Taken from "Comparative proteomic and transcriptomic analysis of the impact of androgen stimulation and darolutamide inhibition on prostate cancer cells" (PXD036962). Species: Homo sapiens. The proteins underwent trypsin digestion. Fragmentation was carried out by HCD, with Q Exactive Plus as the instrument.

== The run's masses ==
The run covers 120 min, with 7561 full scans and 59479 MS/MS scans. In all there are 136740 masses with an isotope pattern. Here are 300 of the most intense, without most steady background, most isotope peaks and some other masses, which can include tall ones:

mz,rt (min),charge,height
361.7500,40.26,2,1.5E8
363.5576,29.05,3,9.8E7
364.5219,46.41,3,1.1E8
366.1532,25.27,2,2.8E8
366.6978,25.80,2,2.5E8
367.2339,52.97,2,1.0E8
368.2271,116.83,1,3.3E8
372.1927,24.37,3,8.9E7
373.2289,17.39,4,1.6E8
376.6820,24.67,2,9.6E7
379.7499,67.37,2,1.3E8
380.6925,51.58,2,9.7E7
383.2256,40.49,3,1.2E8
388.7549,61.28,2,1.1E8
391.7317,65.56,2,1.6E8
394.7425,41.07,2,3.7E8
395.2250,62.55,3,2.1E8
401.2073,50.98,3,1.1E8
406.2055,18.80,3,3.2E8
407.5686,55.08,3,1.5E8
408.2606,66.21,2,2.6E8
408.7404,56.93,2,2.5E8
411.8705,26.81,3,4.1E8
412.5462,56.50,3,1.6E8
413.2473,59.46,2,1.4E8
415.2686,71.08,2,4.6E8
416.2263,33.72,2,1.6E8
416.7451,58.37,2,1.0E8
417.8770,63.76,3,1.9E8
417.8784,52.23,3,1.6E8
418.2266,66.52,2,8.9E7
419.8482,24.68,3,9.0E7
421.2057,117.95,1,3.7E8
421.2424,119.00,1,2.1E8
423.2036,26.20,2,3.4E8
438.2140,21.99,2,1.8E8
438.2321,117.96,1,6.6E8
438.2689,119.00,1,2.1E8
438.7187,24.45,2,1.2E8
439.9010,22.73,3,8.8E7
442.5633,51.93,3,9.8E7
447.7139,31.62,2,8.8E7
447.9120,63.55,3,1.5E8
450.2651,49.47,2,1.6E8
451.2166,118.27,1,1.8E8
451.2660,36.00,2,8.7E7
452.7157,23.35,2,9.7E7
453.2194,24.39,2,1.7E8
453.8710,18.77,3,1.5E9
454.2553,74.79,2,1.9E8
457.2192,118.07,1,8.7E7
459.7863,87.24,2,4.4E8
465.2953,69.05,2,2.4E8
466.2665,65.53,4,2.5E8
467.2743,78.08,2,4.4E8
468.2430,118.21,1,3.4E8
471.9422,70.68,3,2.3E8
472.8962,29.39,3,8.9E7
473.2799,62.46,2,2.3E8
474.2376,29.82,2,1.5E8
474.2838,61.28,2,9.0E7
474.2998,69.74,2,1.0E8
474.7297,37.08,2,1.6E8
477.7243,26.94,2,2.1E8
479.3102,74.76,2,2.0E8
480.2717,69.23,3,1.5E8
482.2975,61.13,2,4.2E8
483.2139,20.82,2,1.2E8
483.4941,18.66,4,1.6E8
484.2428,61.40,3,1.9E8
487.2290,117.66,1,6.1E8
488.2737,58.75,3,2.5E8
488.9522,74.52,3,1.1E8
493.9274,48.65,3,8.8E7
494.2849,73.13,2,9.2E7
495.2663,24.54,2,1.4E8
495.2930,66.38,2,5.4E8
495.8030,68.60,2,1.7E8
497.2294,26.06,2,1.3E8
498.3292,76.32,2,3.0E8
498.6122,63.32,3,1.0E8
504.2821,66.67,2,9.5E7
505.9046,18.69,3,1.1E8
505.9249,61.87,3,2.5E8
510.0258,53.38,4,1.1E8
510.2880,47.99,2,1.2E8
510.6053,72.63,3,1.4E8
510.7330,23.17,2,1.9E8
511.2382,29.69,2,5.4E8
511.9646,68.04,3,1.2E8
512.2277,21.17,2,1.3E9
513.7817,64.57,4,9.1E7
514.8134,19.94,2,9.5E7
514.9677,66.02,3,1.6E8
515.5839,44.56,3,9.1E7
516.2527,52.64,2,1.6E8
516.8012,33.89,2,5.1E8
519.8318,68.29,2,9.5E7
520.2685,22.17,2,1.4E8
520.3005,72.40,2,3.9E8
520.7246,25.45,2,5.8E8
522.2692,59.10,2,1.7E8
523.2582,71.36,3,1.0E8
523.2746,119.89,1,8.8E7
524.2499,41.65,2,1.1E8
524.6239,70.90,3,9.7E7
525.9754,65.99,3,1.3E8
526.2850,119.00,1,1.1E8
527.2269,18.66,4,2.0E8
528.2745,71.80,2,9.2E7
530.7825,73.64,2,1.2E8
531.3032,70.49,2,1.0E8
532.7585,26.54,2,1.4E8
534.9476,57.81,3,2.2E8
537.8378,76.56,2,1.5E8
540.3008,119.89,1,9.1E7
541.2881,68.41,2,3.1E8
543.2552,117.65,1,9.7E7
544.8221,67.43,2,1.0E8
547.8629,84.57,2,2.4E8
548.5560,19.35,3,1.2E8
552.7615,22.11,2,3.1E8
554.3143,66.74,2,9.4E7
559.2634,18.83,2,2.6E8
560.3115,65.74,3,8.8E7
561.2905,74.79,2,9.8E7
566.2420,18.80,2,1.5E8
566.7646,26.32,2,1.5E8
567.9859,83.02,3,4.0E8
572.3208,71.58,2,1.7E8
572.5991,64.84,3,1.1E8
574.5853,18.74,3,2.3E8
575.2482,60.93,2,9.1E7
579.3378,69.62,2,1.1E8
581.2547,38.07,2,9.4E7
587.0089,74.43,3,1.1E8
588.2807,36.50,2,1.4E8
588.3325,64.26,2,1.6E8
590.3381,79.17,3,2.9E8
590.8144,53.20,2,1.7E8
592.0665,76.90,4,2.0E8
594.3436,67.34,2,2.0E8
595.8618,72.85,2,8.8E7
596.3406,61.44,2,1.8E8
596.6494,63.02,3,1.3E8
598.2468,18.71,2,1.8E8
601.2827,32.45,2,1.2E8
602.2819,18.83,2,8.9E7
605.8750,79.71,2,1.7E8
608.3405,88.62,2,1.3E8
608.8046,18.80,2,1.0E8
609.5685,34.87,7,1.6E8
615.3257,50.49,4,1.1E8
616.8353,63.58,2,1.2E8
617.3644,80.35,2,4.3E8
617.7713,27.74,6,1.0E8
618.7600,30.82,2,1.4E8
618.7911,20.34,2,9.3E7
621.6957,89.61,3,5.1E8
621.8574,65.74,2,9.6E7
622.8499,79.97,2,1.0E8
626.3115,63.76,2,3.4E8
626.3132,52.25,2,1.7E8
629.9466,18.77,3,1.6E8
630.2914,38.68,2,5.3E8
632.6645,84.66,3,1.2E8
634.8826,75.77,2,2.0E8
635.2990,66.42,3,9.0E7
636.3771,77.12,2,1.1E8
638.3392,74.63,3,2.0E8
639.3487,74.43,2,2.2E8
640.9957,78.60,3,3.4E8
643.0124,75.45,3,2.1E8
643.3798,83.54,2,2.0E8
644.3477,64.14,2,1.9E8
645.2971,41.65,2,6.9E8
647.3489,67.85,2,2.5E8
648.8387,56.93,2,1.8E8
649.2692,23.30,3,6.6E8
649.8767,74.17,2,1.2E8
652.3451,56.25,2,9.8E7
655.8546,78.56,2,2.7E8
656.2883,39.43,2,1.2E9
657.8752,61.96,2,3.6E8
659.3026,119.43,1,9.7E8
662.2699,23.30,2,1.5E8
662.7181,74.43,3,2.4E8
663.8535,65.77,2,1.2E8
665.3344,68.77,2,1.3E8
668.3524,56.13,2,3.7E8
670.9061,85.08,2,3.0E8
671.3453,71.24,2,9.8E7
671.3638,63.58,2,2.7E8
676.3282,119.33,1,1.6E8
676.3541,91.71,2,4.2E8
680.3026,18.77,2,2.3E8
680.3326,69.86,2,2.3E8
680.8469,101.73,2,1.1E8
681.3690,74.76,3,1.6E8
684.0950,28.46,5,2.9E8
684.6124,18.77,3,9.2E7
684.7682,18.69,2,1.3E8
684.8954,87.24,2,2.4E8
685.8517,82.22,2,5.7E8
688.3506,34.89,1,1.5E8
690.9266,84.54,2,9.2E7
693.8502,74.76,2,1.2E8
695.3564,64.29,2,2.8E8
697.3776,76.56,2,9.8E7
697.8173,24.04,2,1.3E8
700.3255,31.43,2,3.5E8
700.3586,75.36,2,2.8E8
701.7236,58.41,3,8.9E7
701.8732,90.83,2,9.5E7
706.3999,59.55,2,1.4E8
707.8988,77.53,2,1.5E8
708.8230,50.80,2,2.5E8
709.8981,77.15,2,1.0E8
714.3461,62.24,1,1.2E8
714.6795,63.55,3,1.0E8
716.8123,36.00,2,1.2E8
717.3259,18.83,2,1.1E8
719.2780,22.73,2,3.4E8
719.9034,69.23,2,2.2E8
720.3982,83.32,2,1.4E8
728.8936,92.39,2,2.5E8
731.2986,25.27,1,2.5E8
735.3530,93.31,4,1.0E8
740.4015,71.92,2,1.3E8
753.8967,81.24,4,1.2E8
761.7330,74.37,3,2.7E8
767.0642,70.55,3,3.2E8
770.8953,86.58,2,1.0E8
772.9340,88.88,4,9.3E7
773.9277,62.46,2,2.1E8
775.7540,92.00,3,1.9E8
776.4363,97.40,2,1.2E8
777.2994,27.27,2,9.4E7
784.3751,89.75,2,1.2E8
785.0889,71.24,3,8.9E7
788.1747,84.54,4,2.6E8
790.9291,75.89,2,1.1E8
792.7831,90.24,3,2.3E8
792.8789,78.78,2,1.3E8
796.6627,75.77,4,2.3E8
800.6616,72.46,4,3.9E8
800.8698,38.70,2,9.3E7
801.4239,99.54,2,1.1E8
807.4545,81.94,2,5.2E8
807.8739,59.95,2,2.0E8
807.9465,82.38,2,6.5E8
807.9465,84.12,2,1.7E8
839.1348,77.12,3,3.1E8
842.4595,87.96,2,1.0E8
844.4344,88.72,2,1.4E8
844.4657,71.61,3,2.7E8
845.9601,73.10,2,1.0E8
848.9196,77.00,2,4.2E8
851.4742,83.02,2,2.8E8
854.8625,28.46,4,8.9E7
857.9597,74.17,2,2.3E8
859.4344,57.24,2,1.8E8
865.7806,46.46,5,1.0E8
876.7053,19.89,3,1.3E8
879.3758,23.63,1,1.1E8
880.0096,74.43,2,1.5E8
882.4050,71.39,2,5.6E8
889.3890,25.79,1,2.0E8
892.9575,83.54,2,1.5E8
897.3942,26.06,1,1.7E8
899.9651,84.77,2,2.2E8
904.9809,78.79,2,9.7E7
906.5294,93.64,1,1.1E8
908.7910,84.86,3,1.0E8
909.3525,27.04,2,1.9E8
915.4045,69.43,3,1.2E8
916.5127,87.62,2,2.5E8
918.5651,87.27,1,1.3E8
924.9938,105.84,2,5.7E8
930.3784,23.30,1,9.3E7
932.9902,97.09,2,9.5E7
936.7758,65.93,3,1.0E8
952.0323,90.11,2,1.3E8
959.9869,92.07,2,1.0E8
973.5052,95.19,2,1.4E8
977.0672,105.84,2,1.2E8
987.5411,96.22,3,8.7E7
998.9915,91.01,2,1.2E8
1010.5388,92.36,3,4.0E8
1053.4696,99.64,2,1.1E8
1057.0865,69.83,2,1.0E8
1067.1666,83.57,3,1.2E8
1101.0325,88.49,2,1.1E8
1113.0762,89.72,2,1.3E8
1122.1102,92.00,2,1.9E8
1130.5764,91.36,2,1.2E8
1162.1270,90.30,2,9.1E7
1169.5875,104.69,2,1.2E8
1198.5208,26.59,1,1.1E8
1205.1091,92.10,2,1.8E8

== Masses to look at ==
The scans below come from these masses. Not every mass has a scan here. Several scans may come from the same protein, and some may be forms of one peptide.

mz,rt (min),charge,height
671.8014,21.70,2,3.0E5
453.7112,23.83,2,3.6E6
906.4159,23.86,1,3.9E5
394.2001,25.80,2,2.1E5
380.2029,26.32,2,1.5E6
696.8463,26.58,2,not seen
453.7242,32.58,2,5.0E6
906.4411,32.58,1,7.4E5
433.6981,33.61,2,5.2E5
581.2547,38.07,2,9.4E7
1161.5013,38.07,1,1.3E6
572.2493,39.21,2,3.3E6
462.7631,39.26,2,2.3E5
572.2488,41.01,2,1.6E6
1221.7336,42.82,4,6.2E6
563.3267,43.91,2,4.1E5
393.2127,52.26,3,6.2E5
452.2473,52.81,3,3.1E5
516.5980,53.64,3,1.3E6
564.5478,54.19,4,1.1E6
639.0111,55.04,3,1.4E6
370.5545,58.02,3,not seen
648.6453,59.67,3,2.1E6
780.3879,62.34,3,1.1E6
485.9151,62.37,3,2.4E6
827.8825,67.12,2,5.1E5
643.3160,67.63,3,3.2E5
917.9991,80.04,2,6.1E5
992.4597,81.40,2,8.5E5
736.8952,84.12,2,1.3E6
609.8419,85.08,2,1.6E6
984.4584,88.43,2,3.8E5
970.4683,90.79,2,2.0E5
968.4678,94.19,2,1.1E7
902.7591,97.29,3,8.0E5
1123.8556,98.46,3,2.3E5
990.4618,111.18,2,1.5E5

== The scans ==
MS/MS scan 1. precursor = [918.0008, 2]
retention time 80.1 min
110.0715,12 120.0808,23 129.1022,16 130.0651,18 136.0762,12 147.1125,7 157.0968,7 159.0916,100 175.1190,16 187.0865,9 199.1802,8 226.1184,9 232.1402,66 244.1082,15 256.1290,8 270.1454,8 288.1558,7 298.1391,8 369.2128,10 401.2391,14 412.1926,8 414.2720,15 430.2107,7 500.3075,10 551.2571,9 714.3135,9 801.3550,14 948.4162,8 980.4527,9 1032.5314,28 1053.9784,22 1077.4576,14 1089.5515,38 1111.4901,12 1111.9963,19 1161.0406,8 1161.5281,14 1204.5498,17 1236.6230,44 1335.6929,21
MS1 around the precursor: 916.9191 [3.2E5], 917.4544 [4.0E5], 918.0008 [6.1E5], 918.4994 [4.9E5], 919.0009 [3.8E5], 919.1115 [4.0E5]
Proposed peptide: VSSLLVFGPSSETSLVGR
Conf.: high, 90%
Protein: Alpha-protein kinase 3 (ALPK3, Q96L96)
Peak labels:
120.08	imm. F
175.12	y1
232.14	y2
256.13	b3-H2O
270.15	int. SSL-H2O
288.16	int. SSL
369.21	b4-H2O
401.24	int. SSLL
500.31	b5
1032.53	y10
1089.55	y11
1236.62	y12
1335.69	y13

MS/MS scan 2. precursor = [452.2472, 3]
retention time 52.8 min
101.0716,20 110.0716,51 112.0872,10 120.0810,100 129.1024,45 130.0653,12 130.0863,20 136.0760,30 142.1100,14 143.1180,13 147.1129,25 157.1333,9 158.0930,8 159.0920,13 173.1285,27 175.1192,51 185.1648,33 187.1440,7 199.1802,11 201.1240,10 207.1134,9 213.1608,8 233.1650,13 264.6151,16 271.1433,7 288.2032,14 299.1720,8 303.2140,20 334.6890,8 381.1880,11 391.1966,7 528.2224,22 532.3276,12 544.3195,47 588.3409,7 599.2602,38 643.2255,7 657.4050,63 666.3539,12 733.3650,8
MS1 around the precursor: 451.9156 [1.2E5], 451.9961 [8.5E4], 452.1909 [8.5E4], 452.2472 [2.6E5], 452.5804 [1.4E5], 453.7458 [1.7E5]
Proposed peptide: HSVGM[Oxidation]AVLGQLAR
Conf.: very high, 98%
Protein: Peptidyl-tRNA hydrolase (PTRH1, Q86Y79)
Peak labels:
101.07	imm. Q
110.07	imm. H
112.09	imm. R-NH3
158.09	y1-NH3
175.12	y1
264.62	b5^2+
299.17	int. LGQ
381.19	b4
528.22	b5
544.32	y5
599.26	b6
657.41	y6

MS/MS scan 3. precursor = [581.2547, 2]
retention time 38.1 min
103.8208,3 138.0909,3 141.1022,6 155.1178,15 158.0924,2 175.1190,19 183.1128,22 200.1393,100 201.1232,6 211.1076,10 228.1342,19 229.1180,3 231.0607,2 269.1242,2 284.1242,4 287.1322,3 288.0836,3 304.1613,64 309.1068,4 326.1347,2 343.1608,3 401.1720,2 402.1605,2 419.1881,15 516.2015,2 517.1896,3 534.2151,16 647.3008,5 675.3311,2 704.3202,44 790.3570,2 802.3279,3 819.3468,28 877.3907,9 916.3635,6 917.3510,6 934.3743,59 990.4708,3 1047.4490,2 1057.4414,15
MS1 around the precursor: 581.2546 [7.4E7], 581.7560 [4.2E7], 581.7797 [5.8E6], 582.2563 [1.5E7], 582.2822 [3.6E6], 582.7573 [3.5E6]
Proposed peptide: NLDDGIDDER
Conf.: very high, 99%
Protein: Polyadenylate-binding protein 1 (PABPC1, P11940) (or a close relative)
Peak labels:
158.09	y1-NH3
175.12	y1
200.14	a2
201.12	int. LD-CO
211.11	b2-NH3
228.13	b2
229.12	int. LD
231.06	int. DD
287.13	y2-NH3
288.08	int. DDG
304.16	y2
326.13	b3-NH3
343.16	b3
402.16	y3-NH3
419.19	y3
516.20	y4-H2O
517.19	y4-NH3
534.22	y4
647.30	y5
704.32	y6
802.33	y7-NH3
819.35	y7
916.36	y8-H2O
917.35	y8-NH3
934.37	y8
1047.45	y9

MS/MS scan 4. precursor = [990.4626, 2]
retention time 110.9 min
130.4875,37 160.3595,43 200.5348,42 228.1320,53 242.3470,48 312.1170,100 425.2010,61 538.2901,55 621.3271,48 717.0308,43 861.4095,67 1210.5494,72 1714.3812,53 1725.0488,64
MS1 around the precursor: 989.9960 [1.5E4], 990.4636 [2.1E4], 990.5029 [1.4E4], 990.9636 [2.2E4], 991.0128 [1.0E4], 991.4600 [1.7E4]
Proposed peptide: [Formyl]-GPELLTMW[Oxidation]FGESEANVR
Conf.: very low, 35%
Protein: Transitional endoplasmic reticulum ATPase (VCP, P55072), if the peptide is right
Peak labels:
312.12	b3
425.20	b4
538.29	b5
621.33	b6-H2O
861.41	y8
1210.55	y10

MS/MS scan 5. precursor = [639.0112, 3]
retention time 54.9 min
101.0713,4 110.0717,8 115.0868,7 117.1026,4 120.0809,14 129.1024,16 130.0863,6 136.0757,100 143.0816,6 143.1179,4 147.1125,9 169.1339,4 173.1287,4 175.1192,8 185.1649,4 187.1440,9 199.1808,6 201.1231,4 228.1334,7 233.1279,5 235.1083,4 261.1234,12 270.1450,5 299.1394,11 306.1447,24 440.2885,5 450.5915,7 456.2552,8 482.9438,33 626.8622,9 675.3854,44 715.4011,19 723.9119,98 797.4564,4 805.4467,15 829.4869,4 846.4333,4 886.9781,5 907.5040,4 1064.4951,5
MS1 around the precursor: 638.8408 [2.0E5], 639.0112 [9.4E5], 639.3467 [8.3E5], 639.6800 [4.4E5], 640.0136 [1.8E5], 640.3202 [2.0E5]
Proposed peptide: AAYYPPSQIAQLRPSPR
Conf.: high, 90%
Protein: Polyadenylate-binding protein 1 (PABPC1, P11940)
Peak labels:
101.07	imm. Q
115.09	a2
136.08	imm. Y
143.08	b2
175.12	y1
233.13	int. YP-CO
235.11	int. AY
261.12	int. YP
306.14	b3
456.26	y4
626.86	y11^2+
675.39	y12^2+
715.40	y13-NH3^2+
723.91	y13^2+
805.45	y14^2+
886.98	y15^2+
907.50	y8-NH3

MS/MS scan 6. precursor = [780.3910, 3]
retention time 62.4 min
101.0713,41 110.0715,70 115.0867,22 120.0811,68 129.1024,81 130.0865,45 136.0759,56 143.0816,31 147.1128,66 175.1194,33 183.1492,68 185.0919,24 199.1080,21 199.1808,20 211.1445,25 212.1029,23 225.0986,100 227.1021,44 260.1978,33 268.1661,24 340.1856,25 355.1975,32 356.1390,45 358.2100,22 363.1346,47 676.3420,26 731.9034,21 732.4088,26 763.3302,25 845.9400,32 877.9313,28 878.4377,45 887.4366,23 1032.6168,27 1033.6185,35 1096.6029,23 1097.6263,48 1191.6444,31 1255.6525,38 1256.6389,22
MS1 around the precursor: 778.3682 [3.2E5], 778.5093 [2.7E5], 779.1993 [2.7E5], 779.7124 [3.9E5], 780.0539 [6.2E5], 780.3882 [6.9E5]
Proposed peptide: AASPLGSPELC[Carbamidomethyl]PSALHGLSQAM[Oxidation]K picked at isotope +1
Conf.: low, 60%
Protein: Focadhesin (FOCAD, Q5VW36), if the peptide is right
Peak labels:
101.07	imm. Q
110.07	imm. H
115.09	a2
129.10	y1-H2O
130.09	y1-NH3
143.08	b2
147.11	y1
212.10	b3-H2O
268.17	int. PLG
340.19	int. PEL
355.20	int. SPLG
877.93	y16^2+
878.44	y16^2+ isotope
887.44	y8
1191.64	y12-CH4SO
1255.65	y12

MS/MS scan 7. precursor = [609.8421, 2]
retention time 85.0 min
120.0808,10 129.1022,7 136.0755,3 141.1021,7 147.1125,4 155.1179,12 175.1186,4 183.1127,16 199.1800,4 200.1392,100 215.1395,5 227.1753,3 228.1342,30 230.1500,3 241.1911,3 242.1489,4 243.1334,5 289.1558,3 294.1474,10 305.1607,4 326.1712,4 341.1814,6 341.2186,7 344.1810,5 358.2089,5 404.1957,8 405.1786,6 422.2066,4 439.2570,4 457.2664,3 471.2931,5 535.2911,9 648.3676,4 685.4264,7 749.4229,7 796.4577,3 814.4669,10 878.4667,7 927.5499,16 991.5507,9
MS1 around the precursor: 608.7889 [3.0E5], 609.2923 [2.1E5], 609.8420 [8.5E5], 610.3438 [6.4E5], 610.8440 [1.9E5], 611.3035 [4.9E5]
Proposed peptide: NILETLLQM[Oxidation]K
Conf.: very high, 99%
Protein: Small ribosomal subunit protein mS35 (MRPS35, P82673)
Peak labels:
129.10	y1-H2O
147.11	y1
199.18	int. IL-CO
200.14	a2
215.14	int. TL
227.18	int. IL
228.13	b2
230.15	y2-CH4SO
242.15	int. LQ
243.13	int. LE
294.15	y2
326.17	int. LET-H2O
341.22	b3
344.18	int. LET
358.21	y3-CH4SO
404.20	y3-H2O
405.18	y3-NH3
422.21	y3
457.27	int. ILET
471.29	y4-CH4SO
535.29	y4
685.43	y6-CH4SO
749.42	y6
814.47	y7-CH4SO
878.47	y7
927.55	y8-CH4SO
991.55	y8

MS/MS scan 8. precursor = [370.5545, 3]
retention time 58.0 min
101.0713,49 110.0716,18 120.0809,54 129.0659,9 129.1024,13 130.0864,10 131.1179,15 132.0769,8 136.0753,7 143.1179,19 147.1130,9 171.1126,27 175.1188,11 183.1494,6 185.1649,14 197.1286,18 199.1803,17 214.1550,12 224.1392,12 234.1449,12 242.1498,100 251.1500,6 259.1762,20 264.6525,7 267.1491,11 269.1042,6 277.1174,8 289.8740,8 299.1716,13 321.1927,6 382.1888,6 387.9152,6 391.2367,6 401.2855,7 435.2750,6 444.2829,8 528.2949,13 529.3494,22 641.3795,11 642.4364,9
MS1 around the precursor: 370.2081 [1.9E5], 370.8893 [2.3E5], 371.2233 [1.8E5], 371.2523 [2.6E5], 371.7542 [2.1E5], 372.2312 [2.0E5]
Proposed peptide: NQLIIHMLK
Conf.: high, 90%
Protein: Palmitoyltransferase ZDHHC13 (ZDHHC13, Q8IUH4)
Peak labels:
101.07	imm. Q
110.07	imm. H
129.10	y1-H2O
130.09	y1-NH3
147.11	y1
264.65	y4^2+
321.19	y5^2+
391.24	y3
528.29	y4
641.38	y5

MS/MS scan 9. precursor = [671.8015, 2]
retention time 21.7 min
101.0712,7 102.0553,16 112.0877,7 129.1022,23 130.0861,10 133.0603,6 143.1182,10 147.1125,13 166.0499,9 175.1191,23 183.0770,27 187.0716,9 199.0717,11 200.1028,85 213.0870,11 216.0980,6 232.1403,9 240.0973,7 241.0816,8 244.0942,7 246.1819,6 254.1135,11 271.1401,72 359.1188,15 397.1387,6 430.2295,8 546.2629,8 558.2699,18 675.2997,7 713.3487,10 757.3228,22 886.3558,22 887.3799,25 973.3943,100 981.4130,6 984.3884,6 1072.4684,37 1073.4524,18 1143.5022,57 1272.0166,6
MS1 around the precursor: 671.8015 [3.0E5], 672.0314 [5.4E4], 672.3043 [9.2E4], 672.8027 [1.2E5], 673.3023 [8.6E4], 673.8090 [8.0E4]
Proposed peptide: AQAVSED[Dehydrated]AGGNEGR
Conf.: moderate, 70%
Other candidates: AQAVSEDAGGNE[Dehydrated]GR (very low, 15%)
The peaks do not settle the modification site.
Protein: Eukaryotic translation initiation factor 3 subunit B (EIF3B, P55884)
Peak labels for the first candidate:
101.07	imm. Q
102.06	imm. E
112.09	imm. R-NH3
175.12	y1
183.08	b2-NH3
187.07	int. EG
200.10	b2
216.10	int. NE-CO
232.14	y2
244.09	int. NE
254.11	b3-NH3
271.14	b3
757.32	y8
973.39	y10
1072.47	y11
1143.50	y12

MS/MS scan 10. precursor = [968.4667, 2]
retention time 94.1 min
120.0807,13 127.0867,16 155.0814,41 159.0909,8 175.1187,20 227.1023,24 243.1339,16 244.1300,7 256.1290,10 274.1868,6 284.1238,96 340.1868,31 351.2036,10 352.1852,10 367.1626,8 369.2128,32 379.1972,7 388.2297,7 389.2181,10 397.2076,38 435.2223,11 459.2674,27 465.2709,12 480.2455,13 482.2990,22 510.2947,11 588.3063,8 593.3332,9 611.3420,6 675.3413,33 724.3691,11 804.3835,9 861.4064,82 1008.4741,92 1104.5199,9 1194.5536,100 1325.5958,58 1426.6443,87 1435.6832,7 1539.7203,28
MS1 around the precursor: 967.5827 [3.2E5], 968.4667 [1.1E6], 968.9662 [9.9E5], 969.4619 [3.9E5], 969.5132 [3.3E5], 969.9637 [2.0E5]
Proposed peptide: GPELLTMWFGESEANVR
Conf.: very high, 99%
Protein: Transitional endoplasmic reticulum ATPase (VCP, P55072)
Peak labels:
120.08	imm. F
127.09	a2
155.08	b2
159.09	imm. W
175.12	y1
227.10	int. PE
243.13	int. EL
256.13	a3
274.19	y2
284.12	b3
340.19	int. PEL
369.21	a4
379.20	b4-H2O
388.23	y3
397.21	b4
459.27	y4
482.30	a5
510.29	b5
588.31	y5
593.33	b6-H2O
611.34	b6
675.34	y6
724.37	b7-H2O
804.38	y7
861.41	y8
1008.47	y9
1194.55	y10
1325.60	y11
1426.64	y12
1539.72	y13

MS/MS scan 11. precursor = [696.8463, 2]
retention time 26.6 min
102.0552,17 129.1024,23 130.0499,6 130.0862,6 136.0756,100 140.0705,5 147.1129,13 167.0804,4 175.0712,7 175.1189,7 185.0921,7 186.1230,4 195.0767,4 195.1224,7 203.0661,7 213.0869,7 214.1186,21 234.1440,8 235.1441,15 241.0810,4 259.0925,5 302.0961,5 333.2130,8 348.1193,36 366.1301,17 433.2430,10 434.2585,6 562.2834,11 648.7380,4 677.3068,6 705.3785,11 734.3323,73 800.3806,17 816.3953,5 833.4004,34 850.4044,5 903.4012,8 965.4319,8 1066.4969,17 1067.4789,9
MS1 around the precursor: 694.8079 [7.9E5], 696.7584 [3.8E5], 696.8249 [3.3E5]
Proposed peptide: GGVITDEEETSKK
Conf.: high, 90%
Protein: DNA polymerase epsilon catalytic subunit A (POLE, Q07864)
Peak labels:
102.06	imm. E
129.10	y1-H2O
130.09	y1-NH3
147.11	y1
186.12	a3
214.12	b3
833.40	y7-NH3
850.40	y7
965.43	y8
1066.50	y9

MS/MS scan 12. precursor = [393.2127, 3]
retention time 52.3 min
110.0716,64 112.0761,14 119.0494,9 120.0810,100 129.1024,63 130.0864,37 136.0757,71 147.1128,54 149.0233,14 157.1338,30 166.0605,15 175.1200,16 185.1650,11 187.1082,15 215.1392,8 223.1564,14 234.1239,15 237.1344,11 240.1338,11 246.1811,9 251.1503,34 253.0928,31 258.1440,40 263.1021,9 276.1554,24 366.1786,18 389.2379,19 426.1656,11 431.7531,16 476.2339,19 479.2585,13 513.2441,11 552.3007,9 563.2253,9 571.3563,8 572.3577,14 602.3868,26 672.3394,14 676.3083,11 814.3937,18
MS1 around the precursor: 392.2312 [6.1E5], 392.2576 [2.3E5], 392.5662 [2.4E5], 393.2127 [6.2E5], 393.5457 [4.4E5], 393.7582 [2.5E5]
Proposed peptide: ILHDFYIEK
Conf.: very high, 99%
Protein: RNA polymerase II-associated protein 3 (RPAP3, Q9H6T3)
Peak labels:
110.07	imm. H
120.08	imm. F
129.10	y1-H2O
130.09	y1-NH3
136.08	imm. Y
147.11	y1
223.16	int. LH-CO
240.13	b4^2+
251.15	int. LH
253.09	int. HD
258.14	y2-H2O
263.10	int. DF
276.16	y2
366.18	int. LHD
389.24	y3
426.17	int. DFY
476.23	y7^2+
479.26	b4
513.24	int. LHDF
552.30	y4
563.23	int. HDFY
814.39	y6

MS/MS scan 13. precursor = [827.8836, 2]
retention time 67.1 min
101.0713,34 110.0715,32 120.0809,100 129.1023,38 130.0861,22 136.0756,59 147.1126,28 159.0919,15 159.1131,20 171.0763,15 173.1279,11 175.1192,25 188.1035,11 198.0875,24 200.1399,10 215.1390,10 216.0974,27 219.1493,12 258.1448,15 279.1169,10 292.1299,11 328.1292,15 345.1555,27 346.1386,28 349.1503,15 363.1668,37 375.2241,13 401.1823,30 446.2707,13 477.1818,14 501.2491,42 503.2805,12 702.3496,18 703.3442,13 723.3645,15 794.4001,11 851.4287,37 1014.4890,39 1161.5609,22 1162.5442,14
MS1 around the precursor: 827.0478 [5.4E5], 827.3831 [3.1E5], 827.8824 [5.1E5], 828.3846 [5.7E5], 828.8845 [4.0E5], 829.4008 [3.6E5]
Proposed peptide: QSFMFYGAGYQVEK
Conf.: very high, 99%
Protein: Transmembrane protease serine 2 (TMPRSS2, O15393)
Peak labels:
101.07	a1
120.08	imm. F
129.10	y1-H2O
130.09	y1-NH3
136.08	imm. Y
147.11	y1
188.10	a2
198.09	b2-H2O
216.10	b2
258.14	y2-H2O
279.12	int. FM
292.13	int. YQ
345.16	b3-H2O
346.14	b3-NH3
349.15	int. GYQ
363.17	b3
375.22	y3
477.18	b4-NH3
503.28	y4
723.36	y6
794.40	y7
851.43	y8
1014.49	y9
1161.56	y10

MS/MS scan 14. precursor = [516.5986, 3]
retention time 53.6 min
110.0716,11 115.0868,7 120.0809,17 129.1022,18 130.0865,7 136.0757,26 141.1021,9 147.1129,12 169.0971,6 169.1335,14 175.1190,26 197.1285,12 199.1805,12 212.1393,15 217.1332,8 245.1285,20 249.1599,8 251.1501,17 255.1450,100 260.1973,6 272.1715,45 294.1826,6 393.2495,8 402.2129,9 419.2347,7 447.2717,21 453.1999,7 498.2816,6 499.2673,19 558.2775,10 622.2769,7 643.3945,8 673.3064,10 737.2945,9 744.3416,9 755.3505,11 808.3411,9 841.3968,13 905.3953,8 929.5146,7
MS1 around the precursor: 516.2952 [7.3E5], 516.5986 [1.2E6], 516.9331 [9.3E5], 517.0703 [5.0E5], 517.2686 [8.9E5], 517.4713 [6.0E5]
Proposed peptide: LHPVPVPADWM[Oxidation]NR
Conf.: very high, 99%
Protein: Neurogenic locus notch homolog protein 2 (NOTCH2, Q04721)
Peak labels:
110.07	imm. H
175.12	y1
251.15	b2
294.18	int. PVP
393.25	int. PVPV
447.27	b4
453.20	y7^2+
558.28	y4-CH4SO
622.28	y4
643.39	b6
673.31	y5-CH4SO
744.34	y6-CH4SO
808.34	y6
841.40	y7-CH4SO
905.40	y7

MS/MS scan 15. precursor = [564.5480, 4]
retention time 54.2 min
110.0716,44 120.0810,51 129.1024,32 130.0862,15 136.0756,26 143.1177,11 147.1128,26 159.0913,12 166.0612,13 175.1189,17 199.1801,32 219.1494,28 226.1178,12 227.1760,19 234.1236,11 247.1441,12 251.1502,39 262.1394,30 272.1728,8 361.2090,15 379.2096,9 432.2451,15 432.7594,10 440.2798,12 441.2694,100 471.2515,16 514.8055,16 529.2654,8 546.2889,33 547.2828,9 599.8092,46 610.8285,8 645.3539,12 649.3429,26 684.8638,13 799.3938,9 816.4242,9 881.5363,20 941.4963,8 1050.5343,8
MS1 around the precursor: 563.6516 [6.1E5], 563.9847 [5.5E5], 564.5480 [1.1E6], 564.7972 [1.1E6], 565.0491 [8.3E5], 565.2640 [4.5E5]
Proposed peptide: IHQNTPLHWAVAAGNVNAVDK
Conf.: very high, 99%
Protein: Palmitoyltransferase ZDHHC13 (ZDHHC13, Q8IUH4)
Peak labels:
110.07	imm. H
129.10	y1-H2O
130.09	y1-NH3
147.11	y1
159.09	imm. W
251.15	b2
262.14	y2
361.21	y3
379.21	b3
432.25	y4
471.25	b8^2+
529.27	y5-NH3
546.29	y5
599.81	b10^2+
645.35	y6
649.34	b11^2+
684.86	b12^2+
799.39	y8-NH3
816.42	y8
941.50	b8

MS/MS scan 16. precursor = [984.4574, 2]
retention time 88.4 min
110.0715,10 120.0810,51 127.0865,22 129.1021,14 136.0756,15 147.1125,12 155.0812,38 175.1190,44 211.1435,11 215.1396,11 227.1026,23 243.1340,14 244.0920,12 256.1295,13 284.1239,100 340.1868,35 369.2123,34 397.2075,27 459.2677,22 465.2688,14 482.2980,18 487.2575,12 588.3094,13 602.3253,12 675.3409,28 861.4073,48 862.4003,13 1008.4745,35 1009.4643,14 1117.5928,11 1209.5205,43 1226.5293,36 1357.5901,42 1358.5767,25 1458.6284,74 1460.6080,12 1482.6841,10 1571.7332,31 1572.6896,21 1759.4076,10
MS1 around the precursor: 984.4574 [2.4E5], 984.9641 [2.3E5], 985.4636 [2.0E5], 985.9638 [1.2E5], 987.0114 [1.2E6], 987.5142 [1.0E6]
Against scan 10, this peptide measures about 31.98 Da heavier. Shared peaks include that scan's b3, b4, y1, y4, y5, y6, y8 and y9. Moved by the same mass: scan 10's y11 to 1357.59, y12 to 1458.63.
Proposed peptide: GPELLTMW[Dioxidation]FGESEANVR
Conf.: high, 90%
Protein: Transitional endoplasmic reticulum ATPase (VCP, P55072)
Peak labels:
120.08	imm. F
127.09	a2
155.08	b2
175.12	y1
215.14	int. LT
227.10	int. PE
243.13	int. EL
256.13	a3
284.12	b3
340.19	int. PEL
369.21	a4
397.21	b4
459.27	y4
588.31	y5
675.34	y6
861.41	y8
1008.47	y9
1209.52	y10-NH3
1357.59	y11
1458.63	y12

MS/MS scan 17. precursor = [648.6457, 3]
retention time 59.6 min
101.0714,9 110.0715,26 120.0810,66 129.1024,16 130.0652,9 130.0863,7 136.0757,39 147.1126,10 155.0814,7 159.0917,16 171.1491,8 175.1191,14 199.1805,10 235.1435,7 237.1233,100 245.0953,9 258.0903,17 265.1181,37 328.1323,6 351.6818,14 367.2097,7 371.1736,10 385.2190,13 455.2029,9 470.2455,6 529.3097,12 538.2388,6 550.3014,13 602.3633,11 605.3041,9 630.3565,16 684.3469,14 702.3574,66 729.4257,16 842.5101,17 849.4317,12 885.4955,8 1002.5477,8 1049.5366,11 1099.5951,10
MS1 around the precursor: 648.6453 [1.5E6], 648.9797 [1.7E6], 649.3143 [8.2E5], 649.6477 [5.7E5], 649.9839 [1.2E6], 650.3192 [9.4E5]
Proposed peptide: TYVGPM[Oxidation]TESLFPGYHTK
Conf.: high, 90%
Protein: Multifunctional procollagen lysine hydroxylase and glycosyltransferase LH3 (PLOD3, O60568)
Peak labels:
110.07	imm. H
120.08	imm. F
129.10	y1-H2O
130.09	y1-NH3
136.08	imm. Y
147.11	y1
155.08	int. GP
237.12	a2
245.10	int. PM[Oxidation]
265.12	b2
351.68	y6^2+
367.21	y3-H2O
385.22	y3
455.20	int. PGYH
605.30	y5
684.35	y6-H2O
702.36	y6
849.43	y7
1049.54	y9

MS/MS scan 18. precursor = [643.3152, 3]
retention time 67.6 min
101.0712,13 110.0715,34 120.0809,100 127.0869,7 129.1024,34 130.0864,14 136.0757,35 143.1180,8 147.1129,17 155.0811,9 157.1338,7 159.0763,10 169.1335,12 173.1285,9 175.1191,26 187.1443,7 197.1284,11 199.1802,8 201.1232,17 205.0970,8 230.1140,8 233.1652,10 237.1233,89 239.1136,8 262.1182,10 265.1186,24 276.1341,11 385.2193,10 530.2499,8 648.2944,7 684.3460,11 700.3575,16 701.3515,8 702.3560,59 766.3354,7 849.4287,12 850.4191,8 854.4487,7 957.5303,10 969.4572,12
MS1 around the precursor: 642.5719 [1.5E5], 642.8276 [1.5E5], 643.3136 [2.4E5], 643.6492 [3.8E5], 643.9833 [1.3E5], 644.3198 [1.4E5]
Compared with scan 17, the neutral mass is about 15.99 Da lighter. Shared peaks include that scan's b2, y1, y3, y6 and y7.
Proposed peptide: TYVGPMTESLFPGYHTK
Conf.: high, 90%
Protein: Multifunctional procollagen lysine hydroxylase and glycosyltransferase LH3 (PLOD3, O60568)
Peak labels:
110.07	imm. H
120.08	imm. F
127.09	int. GP-CO
129.10	y1-H2O
130.09	y1-NH3
136.08	imm. Y
147.11	y1
155.08	int. GP
173.13	int. SL-CO
201.12	int. SL
237.12	a2
239.11	int. HT
265.12	b2
385.22	y3
684.35	y6-H2O
702.36	y6
849.43	y7

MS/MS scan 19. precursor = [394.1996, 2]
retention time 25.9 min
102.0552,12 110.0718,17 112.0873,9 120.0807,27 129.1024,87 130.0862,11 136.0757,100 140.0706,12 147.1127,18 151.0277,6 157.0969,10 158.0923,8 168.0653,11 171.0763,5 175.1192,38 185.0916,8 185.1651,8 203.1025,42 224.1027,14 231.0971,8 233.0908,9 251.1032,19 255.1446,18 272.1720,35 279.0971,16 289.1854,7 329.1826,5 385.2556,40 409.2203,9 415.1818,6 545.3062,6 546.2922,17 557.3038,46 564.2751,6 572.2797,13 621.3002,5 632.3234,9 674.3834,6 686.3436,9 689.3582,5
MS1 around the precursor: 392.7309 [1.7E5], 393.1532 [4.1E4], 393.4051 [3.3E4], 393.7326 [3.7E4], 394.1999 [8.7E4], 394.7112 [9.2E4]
Proposed peptide: TEGDIPR
Conf.: very high, 99%
Protein: Folliculin-interacting protein 2 (FNIP2, Q9P278)
Peak labels:
102.06	imm. E
112.09	imm. R-NH3
158.09	y1-NH3
175.12	y1
203.10	a2
231.10	b2
255.14	y2-NH3
272.17	y2
385.26	y3
415.18	int. EGDI
557.30	y5
686.34	y6

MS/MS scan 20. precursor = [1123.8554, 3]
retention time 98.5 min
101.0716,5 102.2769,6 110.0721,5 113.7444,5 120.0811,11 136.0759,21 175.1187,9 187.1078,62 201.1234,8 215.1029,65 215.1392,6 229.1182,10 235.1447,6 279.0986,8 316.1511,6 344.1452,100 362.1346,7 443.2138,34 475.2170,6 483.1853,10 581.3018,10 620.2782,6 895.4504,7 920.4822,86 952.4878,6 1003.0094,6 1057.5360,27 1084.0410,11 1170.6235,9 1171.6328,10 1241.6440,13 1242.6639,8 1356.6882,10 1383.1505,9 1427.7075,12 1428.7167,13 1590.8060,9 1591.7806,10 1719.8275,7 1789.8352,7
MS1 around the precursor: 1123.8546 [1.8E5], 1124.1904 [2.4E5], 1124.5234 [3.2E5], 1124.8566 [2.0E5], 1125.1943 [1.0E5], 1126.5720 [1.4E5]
Proposed peptide: DVEVYGFDYDYTLAQYADALHPEIFSTAR
Conf.: very high, 99%
Protein: 5'-nucleotidase domain-containing protein 2 (NT5DC2, Q9H857)
Peak labels:
101.07	imm. Q
110.07	imm. H
120.08	imm. F
136.08	imm. Y
175.12	y1
187.11	a2
201.12	int. VE-CO
215.10	b2
215.14	int. TL
229.12	int. VE
279.10	int. DY
316.15	a3
344.15	b3
443.21	b4
483.19	int. YGFD
581.30	y5
895.45	y16^2+
920.48	y8
1057.54	y9
1084.04	y19^2+
1170.62	y10
1171.63	y10 isotope
1241.64	y11
1356.69	y12
1427.71	y13
1428.72	y13 isotope
1590.81	y14

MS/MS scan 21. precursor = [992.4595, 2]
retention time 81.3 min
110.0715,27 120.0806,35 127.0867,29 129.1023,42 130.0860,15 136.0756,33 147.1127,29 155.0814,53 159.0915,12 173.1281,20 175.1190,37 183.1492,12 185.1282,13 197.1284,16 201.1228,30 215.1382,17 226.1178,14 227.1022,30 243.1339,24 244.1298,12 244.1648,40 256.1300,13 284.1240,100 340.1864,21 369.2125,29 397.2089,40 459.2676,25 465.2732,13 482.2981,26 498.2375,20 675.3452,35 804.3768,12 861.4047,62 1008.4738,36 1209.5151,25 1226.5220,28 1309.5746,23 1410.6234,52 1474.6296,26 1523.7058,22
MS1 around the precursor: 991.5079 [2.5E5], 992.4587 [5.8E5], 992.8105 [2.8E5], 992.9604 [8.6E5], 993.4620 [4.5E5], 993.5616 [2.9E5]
Compared with scan 16, the neutral mass is about 16.00 Da heavier. The peaks in common include scan 16's b2, b3, b4, y1, y4, y6, y8 and y9. Shifted by that mass: that scan's y12 to 1474.63.
Proposed peptide: GPELLTM[Oxidation]W[Dioxidation]FGESEANVR
Conf.: high, 90%
Protein: Transitional endoplasmic reticulum ATPase (VCP, P55072)
Peak labels:
120.08	imm. F
127.09	a2
155.08	b2
159.09	imm. W
175.12	y1
197.13	int. LT-H2O
215.14	int. LT
227.10	int. PE
243.13	int. EL
256.13	a3
284.12	b3
340.19	int. PEL
369.21	a4
397.21	b4
459.27	y4
675.35	y6
804.38	y7
861.40	y8
1008.47	y9
1209.52	y10-NH3
1309.57	b11
1410.62	y12-CH4SO
1474.63	y12
1523.71	y13-CH4SO

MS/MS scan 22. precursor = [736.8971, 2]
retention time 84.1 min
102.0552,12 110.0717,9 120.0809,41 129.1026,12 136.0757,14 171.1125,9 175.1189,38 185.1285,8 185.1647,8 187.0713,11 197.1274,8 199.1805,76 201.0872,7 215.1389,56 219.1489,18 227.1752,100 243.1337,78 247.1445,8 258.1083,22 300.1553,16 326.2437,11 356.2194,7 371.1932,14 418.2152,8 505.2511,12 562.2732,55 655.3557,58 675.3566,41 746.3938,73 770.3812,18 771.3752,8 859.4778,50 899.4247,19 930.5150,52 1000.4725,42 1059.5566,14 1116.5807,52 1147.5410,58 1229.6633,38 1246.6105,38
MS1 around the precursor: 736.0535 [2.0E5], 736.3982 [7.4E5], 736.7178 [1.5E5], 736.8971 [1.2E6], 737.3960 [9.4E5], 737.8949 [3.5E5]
Proposed peptide: ILVFTEDGYFLR
Conf.: high, 90%
Protein: NHL repeat-containing protein 3 (NHLRC3, Q5JS37)
Peak labels:
102.06	imm. E
120.08	imm. F
136.08	imm. Y
175.12	y1
199.18	a2
219.15	int. VF-CO
227.18	b2
247.14	int. VF
326.24	b3
655.36	y5
770.38	y6
899.42	y7
1000.47	y8
1147.54	y9
1246.61	y10
Likely interfering peptide: LELGEALALGSGWR/2 at m/z 736.40, with b2 243.13, b3 356.22, y4 505.25, y5 562.27, y6 675.36, y7 746.39, y8 859.48, y9 930.52, y10 1059.56, y11 1116.58, y12 1229.66

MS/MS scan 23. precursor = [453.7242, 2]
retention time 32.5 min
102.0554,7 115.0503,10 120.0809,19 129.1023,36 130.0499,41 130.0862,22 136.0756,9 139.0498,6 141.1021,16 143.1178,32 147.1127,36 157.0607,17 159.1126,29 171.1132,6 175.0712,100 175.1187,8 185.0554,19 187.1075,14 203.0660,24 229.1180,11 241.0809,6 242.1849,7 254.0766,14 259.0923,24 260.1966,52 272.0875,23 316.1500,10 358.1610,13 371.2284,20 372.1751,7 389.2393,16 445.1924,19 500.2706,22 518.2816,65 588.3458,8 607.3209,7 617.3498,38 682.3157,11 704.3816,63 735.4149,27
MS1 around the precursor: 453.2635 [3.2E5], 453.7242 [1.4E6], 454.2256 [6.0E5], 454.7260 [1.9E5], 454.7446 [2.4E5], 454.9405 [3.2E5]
Proposed peptide: DSSVEELK
Conf.: very high, 99%
Protein: RNA polymerase II-associated protein 3 (RPAP3, Q9H6T3)
Peak labels:
102.06	imm. E
129.10	y1-H2O
130.09	y1-NH3
147.11	y1
159.11	int. SV-CO
175.07	a2
185.06	b2-H2O
187.11	int. SV
203.07	b2
229.12	int. VE
241.08	int. EE-H2O
242.18	y2-H2O
259.09	int. EE
260.20	y2
272.09	b3-H2O
316.15	int. SVE
358.16	int. VEE
371.23	y3-H2O
372.18	int. EEL
389.24	y3
445.19	int. SVEE
500.27	y4-H2O
518.28	y4
617.35	y5
704.38	y6

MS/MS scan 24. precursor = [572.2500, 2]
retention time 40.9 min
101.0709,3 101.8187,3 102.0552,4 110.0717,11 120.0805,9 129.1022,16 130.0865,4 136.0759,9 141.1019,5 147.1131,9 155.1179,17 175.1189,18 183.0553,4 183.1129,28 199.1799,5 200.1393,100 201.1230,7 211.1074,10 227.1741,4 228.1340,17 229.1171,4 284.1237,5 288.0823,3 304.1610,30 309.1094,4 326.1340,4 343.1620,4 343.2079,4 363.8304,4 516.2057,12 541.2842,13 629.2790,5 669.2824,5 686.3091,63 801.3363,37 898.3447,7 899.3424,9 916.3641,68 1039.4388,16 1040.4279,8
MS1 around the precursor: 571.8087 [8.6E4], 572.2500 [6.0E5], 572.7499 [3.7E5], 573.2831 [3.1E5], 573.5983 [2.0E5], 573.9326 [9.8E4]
Proposed peptide: NLDDGID[Dehydrated]DER
Conf.: low, 45%
Other candidates: NLDDGIDD[Dehydrated]ER (low, 45%)
The peaks do not settle the modification site.
Protein: Polyadenylate-binding protein 1 (PABPC1, P11940) (or a close relative)
Peak labels for the first candidate:
102.06	imm. E
175.12	y1
200.14	a2
201.12	int. LD-CO
211.11	b2-NH3
228.13	b2
229.12	int. LD
288.08	int. DDG
304.16	y2
326.13	b3-NH3
343.16	b3
516.21	y4
669.28	y6-NH3
686.31	y6
801.34	y7
898.34	y8-H2O
899.34	y8-NH3
916.36	y8

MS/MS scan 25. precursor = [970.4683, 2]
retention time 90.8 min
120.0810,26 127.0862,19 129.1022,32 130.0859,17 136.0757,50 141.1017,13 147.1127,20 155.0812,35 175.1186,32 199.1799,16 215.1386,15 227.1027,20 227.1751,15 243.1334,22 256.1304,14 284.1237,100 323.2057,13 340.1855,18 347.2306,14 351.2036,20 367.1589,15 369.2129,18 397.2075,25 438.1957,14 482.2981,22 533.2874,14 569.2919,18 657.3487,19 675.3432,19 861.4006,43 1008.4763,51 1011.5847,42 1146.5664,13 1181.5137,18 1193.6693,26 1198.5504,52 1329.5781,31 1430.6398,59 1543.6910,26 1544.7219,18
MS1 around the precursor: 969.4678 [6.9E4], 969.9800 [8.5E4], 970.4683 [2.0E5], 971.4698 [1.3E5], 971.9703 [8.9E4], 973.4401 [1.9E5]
Against scan 10, the neutral mass is about 4.00 Da heavier. Recurring here: scan 10's b2, b3, b4, y1, y6, y8 and y9. Moved by the same mass: that scan's y10 to 1198.55, y11 to 1329.58, y12 to 1430.64, y13 to 1543.69.
Proposed peptide: GPELLTMW[Trp->Kynurenin]FGESEANVR
Conf.: high, 90%
Protein: Transitional endoplasmic reticulum ATPase (VCP, P55072)
Peak labels:
120.08	imm. F
127.09	a2
155.08	b2
175.12	y1
199.18	int. LL-CO
215.14	int. LT
227.10	int. PE
227.18	int. LL
243.13	int. EL
256.13	a3
284.12	b3
340.19	int. PEL
369.21	a4
397.21	b4
675.34	y6
861.40	y8
1008.48	y9
1181.51	y10-NH3
1198.55	y10
1329.58	y11
1430.64	y12
1543.69	y13

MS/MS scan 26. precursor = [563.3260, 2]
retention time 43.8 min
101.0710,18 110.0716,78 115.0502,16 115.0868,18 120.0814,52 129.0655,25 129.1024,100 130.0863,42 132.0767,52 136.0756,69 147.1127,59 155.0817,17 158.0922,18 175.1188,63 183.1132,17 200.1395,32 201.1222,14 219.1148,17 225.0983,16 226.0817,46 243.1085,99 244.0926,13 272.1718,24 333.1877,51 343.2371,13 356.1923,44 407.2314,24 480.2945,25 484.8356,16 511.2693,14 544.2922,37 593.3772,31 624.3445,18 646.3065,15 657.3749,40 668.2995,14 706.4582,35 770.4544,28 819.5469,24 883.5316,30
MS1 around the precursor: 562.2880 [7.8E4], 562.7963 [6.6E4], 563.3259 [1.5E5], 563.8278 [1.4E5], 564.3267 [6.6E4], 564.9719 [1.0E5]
Relative to scan 8, the neutral mass is about 16.00 Da heavier. Shared peaks include scan 8's y1. Shifted by that mass: scan 8's y3 to 407.23, y4 to 544.29, y5 to 657.37.
Proposed peptide: NQLIIHM[Oxidation]LK
Conf.: very high, 99%
Protein: Palmitoyltransferase ZDHHC13 (ZDHHC13, Q8IUH4)
Peak labels:
101.07	imm. Q
110.07	imm. H
129.10	y1-H2O
130.09	y1-NH3
147.11	y1
225.10	b2-H2O
226.08	b2-NH3
243.11	b2
356.19	b3
407.23	y3
480.29	y4-CH4SO
511.27	int. IIHM[Oxidation]
544.29	y4
593.38	y5-CH4SO
657.37	y5
706.46	y6-CH4SO
770.45	y6
819.55	y7-CH4SO

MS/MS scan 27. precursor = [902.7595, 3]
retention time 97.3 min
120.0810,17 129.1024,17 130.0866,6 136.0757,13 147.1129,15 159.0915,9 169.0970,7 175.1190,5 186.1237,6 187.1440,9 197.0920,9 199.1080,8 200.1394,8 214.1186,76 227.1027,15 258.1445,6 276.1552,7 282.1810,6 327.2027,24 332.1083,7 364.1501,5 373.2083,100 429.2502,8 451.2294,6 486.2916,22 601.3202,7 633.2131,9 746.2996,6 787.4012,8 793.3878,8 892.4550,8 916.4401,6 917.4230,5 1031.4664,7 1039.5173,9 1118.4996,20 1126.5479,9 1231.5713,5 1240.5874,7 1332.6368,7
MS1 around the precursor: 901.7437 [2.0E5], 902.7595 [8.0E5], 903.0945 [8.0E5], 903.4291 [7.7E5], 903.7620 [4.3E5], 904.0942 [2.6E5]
Proposed peptide: VNLFTDFDKYMTISDEWDIPEK
Conf.: very high, 99%
Protein: Eukaryotic translation initiation factor 3 subunit B (EIF3B, P55884)
Peak labels:
120.08	imm. F
129.10	y1-H2O
130.09	y1-NH3
136.08	imm. Y
147.11	y1
159.09	imm. W
186.12	a2
197.09	b2-NH3
199.11	int. PE-CO
214.12	b2
227.10	int. PE
258.14	y2-H2O
276.16	y2
327.20	b3
332.11	int. SDE
364.15	int. FTD
373.21	y3
486.29	y4
601.32	y5
787.40	y6
916.44	y7
1031.47	y8
1118.50	y9
1332.64	y11

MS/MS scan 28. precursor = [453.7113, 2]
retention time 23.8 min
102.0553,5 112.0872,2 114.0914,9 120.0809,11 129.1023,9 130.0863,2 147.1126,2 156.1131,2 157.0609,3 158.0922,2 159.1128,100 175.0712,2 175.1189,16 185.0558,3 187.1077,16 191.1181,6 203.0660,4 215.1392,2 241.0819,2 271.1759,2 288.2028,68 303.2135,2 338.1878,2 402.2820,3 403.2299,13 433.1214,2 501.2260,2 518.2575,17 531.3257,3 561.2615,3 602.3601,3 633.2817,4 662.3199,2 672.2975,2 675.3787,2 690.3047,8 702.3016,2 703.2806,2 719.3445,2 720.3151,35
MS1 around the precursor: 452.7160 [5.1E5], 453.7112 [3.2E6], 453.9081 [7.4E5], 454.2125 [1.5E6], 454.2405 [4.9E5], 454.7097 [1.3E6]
Proposed peptide: SVSDN[Deamidated]DIR
Conf.: very high, 99%
Protein: Transitional endoplasmic reticulum ATPase (VCP, P55072)
Peak labels:
112.09	imm. R-NH3
158.09	y1-NH3
159.11	a2
175.07	int. SD-CO
175.12	y1
185.06	int. SD-H2O
187.11	b2
203.07	int. SD
271.18	y2-NH3
288.20	y2
403.23	y3
433.12	int. SDN[Deamidated]D
501.23	y4-NH3
518.26	y4
633.28	y5
702.30	y6-H2O
720.32	y6

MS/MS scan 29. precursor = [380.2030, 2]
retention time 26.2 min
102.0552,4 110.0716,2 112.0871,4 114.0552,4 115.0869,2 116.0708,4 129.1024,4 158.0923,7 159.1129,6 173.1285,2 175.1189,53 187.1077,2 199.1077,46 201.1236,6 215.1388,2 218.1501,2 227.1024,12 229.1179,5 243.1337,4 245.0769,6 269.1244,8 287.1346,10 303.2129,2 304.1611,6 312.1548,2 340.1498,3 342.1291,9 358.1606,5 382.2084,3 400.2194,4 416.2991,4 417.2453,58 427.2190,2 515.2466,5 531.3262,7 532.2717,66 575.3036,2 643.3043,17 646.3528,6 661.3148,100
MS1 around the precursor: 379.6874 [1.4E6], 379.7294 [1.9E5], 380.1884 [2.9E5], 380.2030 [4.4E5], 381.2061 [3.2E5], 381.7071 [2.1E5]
Proposed peptide: [Acetyl]-ATDAAIR
Conf.: low, 40%
Protein: Transducin beta-like protein 3 (TBL3, Q12788) (or a close relative), if the peptide is right
Peak labels:
112.09	imm. R-NH3
114.06	b1
158.09	y1-NH3
175.12	y1
187.11	a2
646.35	y6

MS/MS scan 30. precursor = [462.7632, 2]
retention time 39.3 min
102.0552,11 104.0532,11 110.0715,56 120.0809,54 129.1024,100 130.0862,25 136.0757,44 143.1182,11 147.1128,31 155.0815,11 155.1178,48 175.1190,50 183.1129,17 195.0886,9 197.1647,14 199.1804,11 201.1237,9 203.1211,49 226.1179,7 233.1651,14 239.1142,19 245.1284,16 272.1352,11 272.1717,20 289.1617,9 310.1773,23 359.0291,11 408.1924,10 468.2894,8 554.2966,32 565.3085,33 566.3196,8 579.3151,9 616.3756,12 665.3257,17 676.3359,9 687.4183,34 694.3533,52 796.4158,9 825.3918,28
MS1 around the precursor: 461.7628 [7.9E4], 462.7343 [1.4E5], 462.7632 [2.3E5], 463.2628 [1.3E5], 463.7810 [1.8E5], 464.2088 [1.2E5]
Proposed peptide: KIEPFYK
Conf.: very high, 99%
Protein: Transducin beta-like protein 3 (TBL3, Q12788)
Peak labels:
102.06	imm. E
120.08	imm. F
129.10	y1-H2O
130.09	y1-NH3
136.08	imm. Y
147.11	y1
310.18	y2
408.19	int. PFY
468.29	b4
554.30	y4
665.33	y5-H2O
796.42	y6

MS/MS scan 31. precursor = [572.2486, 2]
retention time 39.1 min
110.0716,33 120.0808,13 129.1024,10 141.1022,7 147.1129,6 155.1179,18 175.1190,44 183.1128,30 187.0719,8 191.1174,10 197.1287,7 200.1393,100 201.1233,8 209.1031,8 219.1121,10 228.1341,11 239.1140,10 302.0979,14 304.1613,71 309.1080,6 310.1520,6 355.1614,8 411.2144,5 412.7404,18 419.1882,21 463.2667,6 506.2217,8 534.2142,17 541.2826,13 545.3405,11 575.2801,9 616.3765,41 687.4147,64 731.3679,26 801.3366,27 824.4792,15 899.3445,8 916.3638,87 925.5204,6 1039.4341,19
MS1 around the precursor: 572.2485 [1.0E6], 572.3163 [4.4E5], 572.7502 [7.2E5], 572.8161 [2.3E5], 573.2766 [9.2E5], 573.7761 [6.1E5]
Against scan 3, this peptide measures about 18.01 Da lighter. Recurring here: scan 3's b2, y1, y2, y3 and y4. Shifted by that mass: that scan's y7 to 801.34, y8 to 916.36.
Proposed peptide: NLDD[Dehydrated]GIDDER
Conf.: moderate, 80%
Protein: Polyadenylate-binding protein 1 (PABPC1, P11940) (or a close relative), if the peptide is right
Peak labels:
175.12	y1
200.14	a2
228.13	b2
304.16	y2
419.19	y3
506.22	y9-H2O^2+
534.21	y4
801.34	y7
899.34	y8-NH3
916.36	y8

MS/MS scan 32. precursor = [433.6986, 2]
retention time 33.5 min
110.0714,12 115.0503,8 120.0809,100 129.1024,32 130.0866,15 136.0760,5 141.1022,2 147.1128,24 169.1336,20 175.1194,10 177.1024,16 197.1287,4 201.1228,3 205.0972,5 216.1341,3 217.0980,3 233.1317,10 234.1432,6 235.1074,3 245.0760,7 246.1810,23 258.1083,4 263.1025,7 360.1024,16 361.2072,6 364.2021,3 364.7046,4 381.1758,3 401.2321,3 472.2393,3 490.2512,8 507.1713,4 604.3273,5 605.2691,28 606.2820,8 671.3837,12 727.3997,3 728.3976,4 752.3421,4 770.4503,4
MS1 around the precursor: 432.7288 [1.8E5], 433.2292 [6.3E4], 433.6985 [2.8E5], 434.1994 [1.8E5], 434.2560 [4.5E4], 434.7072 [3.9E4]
Proposed peptide: GGFDEDVK
Conf.: very high, 99%
Protein: Hexosaminidase D (HEXD, Q8WVB3)
Peak labels:
115.05	b2
120.08	imm. F
129.10	y1-H2O
130.09	y1-NH3
147.11	y1
177.10	int. GF-CO
205.10	int. GF
235.11	int. FD-CO
245.08	int. DE
246.18	y2
263.10	int. FD
360.10	int. DED
361.21	y3
472.24	y4-H2O
490.25	y4
507.17	int. FDED
752.34	y6

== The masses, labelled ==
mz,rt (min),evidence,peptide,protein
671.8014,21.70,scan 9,AQAVSED[Dehydrated]AGGNEGR (site uncertain),EIF3B
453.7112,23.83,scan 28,SVSDN[Deamidated]DIR,VCP
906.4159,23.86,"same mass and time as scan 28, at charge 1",SVSDN[Deamidated]DIR,VCP
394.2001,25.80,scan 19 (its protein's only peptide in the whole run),TEGDIPR,FNIP2 (rests on one peptide)
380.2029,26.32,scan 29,[Acetyl]-ATDAAIR (only a guess),"TBL3 (or a close relative), if the peptide is right"
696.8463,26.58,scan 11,GGVITDEEETSKK,POLE
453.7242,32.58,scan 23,DSSVEELK,RPAP3
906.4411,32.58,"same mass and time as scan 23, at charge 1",DSSVEELK,RPAP3
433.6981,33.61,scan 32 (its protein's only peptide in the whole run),GGFDEDVK,HEXD (rests on one peptide)
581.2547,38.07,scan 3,NLDDGIDDER,PABPC1 (or a close relative)
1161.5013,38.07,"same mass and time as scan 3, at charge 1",NLDDGIDDER,PABPC1 (or a close relative)
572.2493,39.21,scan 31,NLDD[Dehydrated]GIDDER (uncertain),"PABPC1 (or a close relative), if the peptide is right"
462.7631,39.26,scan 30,KIEPFYK,TBL3
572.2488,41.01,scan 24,NLDDGID[Dehydrated]DER (site uncertain),PABPC1 (or a close relative)
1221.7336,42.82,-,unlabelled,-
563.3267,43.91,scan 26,NQLIIHM[Oxidation]LK,ZDHHC13
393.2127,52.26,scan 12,ILHDFYIEK,RPAP3
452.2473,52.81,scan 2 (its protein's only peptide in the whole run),HSVGM[Oxidation]AVLGQLAR,PTRH1 (rests on one peptide)
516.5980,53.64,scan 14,LHPVPVPADWM[Oxidation]NR,NOTCH2
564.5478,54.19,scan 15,IHQNTPLHWAVAAGNVNAVDK,ZDHHC13
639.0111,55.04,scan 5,AAYYPPSQIAQLRPSPR,PABPC1
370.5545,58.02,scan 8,NQLIIHMLK,ZDHHC13
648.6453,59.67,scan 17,TYVGPM[Oxidation]TESLFPGYHTK,PLOD3
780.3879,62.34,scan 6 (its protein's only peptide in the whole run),AASPLGSPELC[Carbamidomethyl]PSALHGLSQAM[Oxidation]K picked at isotope +1 (uncertain),"FOCAD, if the peptide is right (rests on one peptide)"
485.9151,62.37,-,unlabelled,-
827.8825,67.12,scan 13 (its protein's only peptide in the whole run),QSFMFYGAGYQVEK,TMPRSS2 (rests on one peptide)
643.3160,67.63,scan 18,TYVGPMTESLFPGYHTK,PLOD3
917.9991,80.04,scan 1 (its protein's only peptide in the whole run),VSSLLVFGPSSETSLVGR,ALPK3 (rests on one peptide)
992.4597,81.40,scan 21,GPELLTM[Oxidation]W[Dioxidation]FGESEANVR,VCP
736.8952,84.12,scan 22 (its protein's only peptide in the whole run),ILVFTEDGYFLR,NHLRC3 (rests on one peptide)
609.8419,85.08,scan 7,NILETLLQM[Oxidation]K,MRPS35
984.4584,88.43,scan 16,GPELLTMW[Dioxidation]FGESEANVR,VCP
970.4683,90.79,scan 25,GPELLTMW[Trp->Kynurenin]FGESEANVR,VCP
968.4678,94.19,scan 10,GPELLTMWFGESEANVR,VCP
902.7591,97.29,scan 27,VNLFTDFDKYMTISDEWDIPEK,EIF3B
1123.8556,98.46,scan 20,DVEVYGFDYDYTLAQYADALHPEIFSTAR,NT5DC2
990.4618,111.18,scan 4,[Formyl]-GPELLTMW[Oxidation]FGESEANVR (only a guess),"VCP, if the peptide is right"

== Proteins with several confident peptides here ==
- Scans 3, 5 and 24: 2 peptides of Polyadenylate-binding protein 1 (PABPC1, P11940). These scans cover residues 300-309 and 420-436 of its 636 residues. 1 of the peptides could also come from a close relative. Scan 31 may belong here too.
- Scans 8, 15 and 26: 2 peptides of Palmitoyltransferase ZDHHC13 (ZDHHC13, Q8IUH4). These scans cover residues 215-235 and 262-270 of its 622 residues.
- Scans 9 and 27: 2 peptides of Eukaryotic translation initiation factor 3 subunit B (EIF3B, P55884). These scans cover residues 121-134 and 263-284 of its 814 residues.
- Scans 10, 16, 21, 25 and 28: 2 peptides of Transitional endoplasmic reticulum ATPase (VCP, P55072). These scans cover residues 544-560 and 746-753 of its 806 residues. Scan 4 may belong here too.
- Scans 12 and 23: 2 peptides of RNA polymerase II-associated protein 3 (RPAP3, Q9H6T3). These scans cover residues 597-605 and 653-660 of its 665 residues.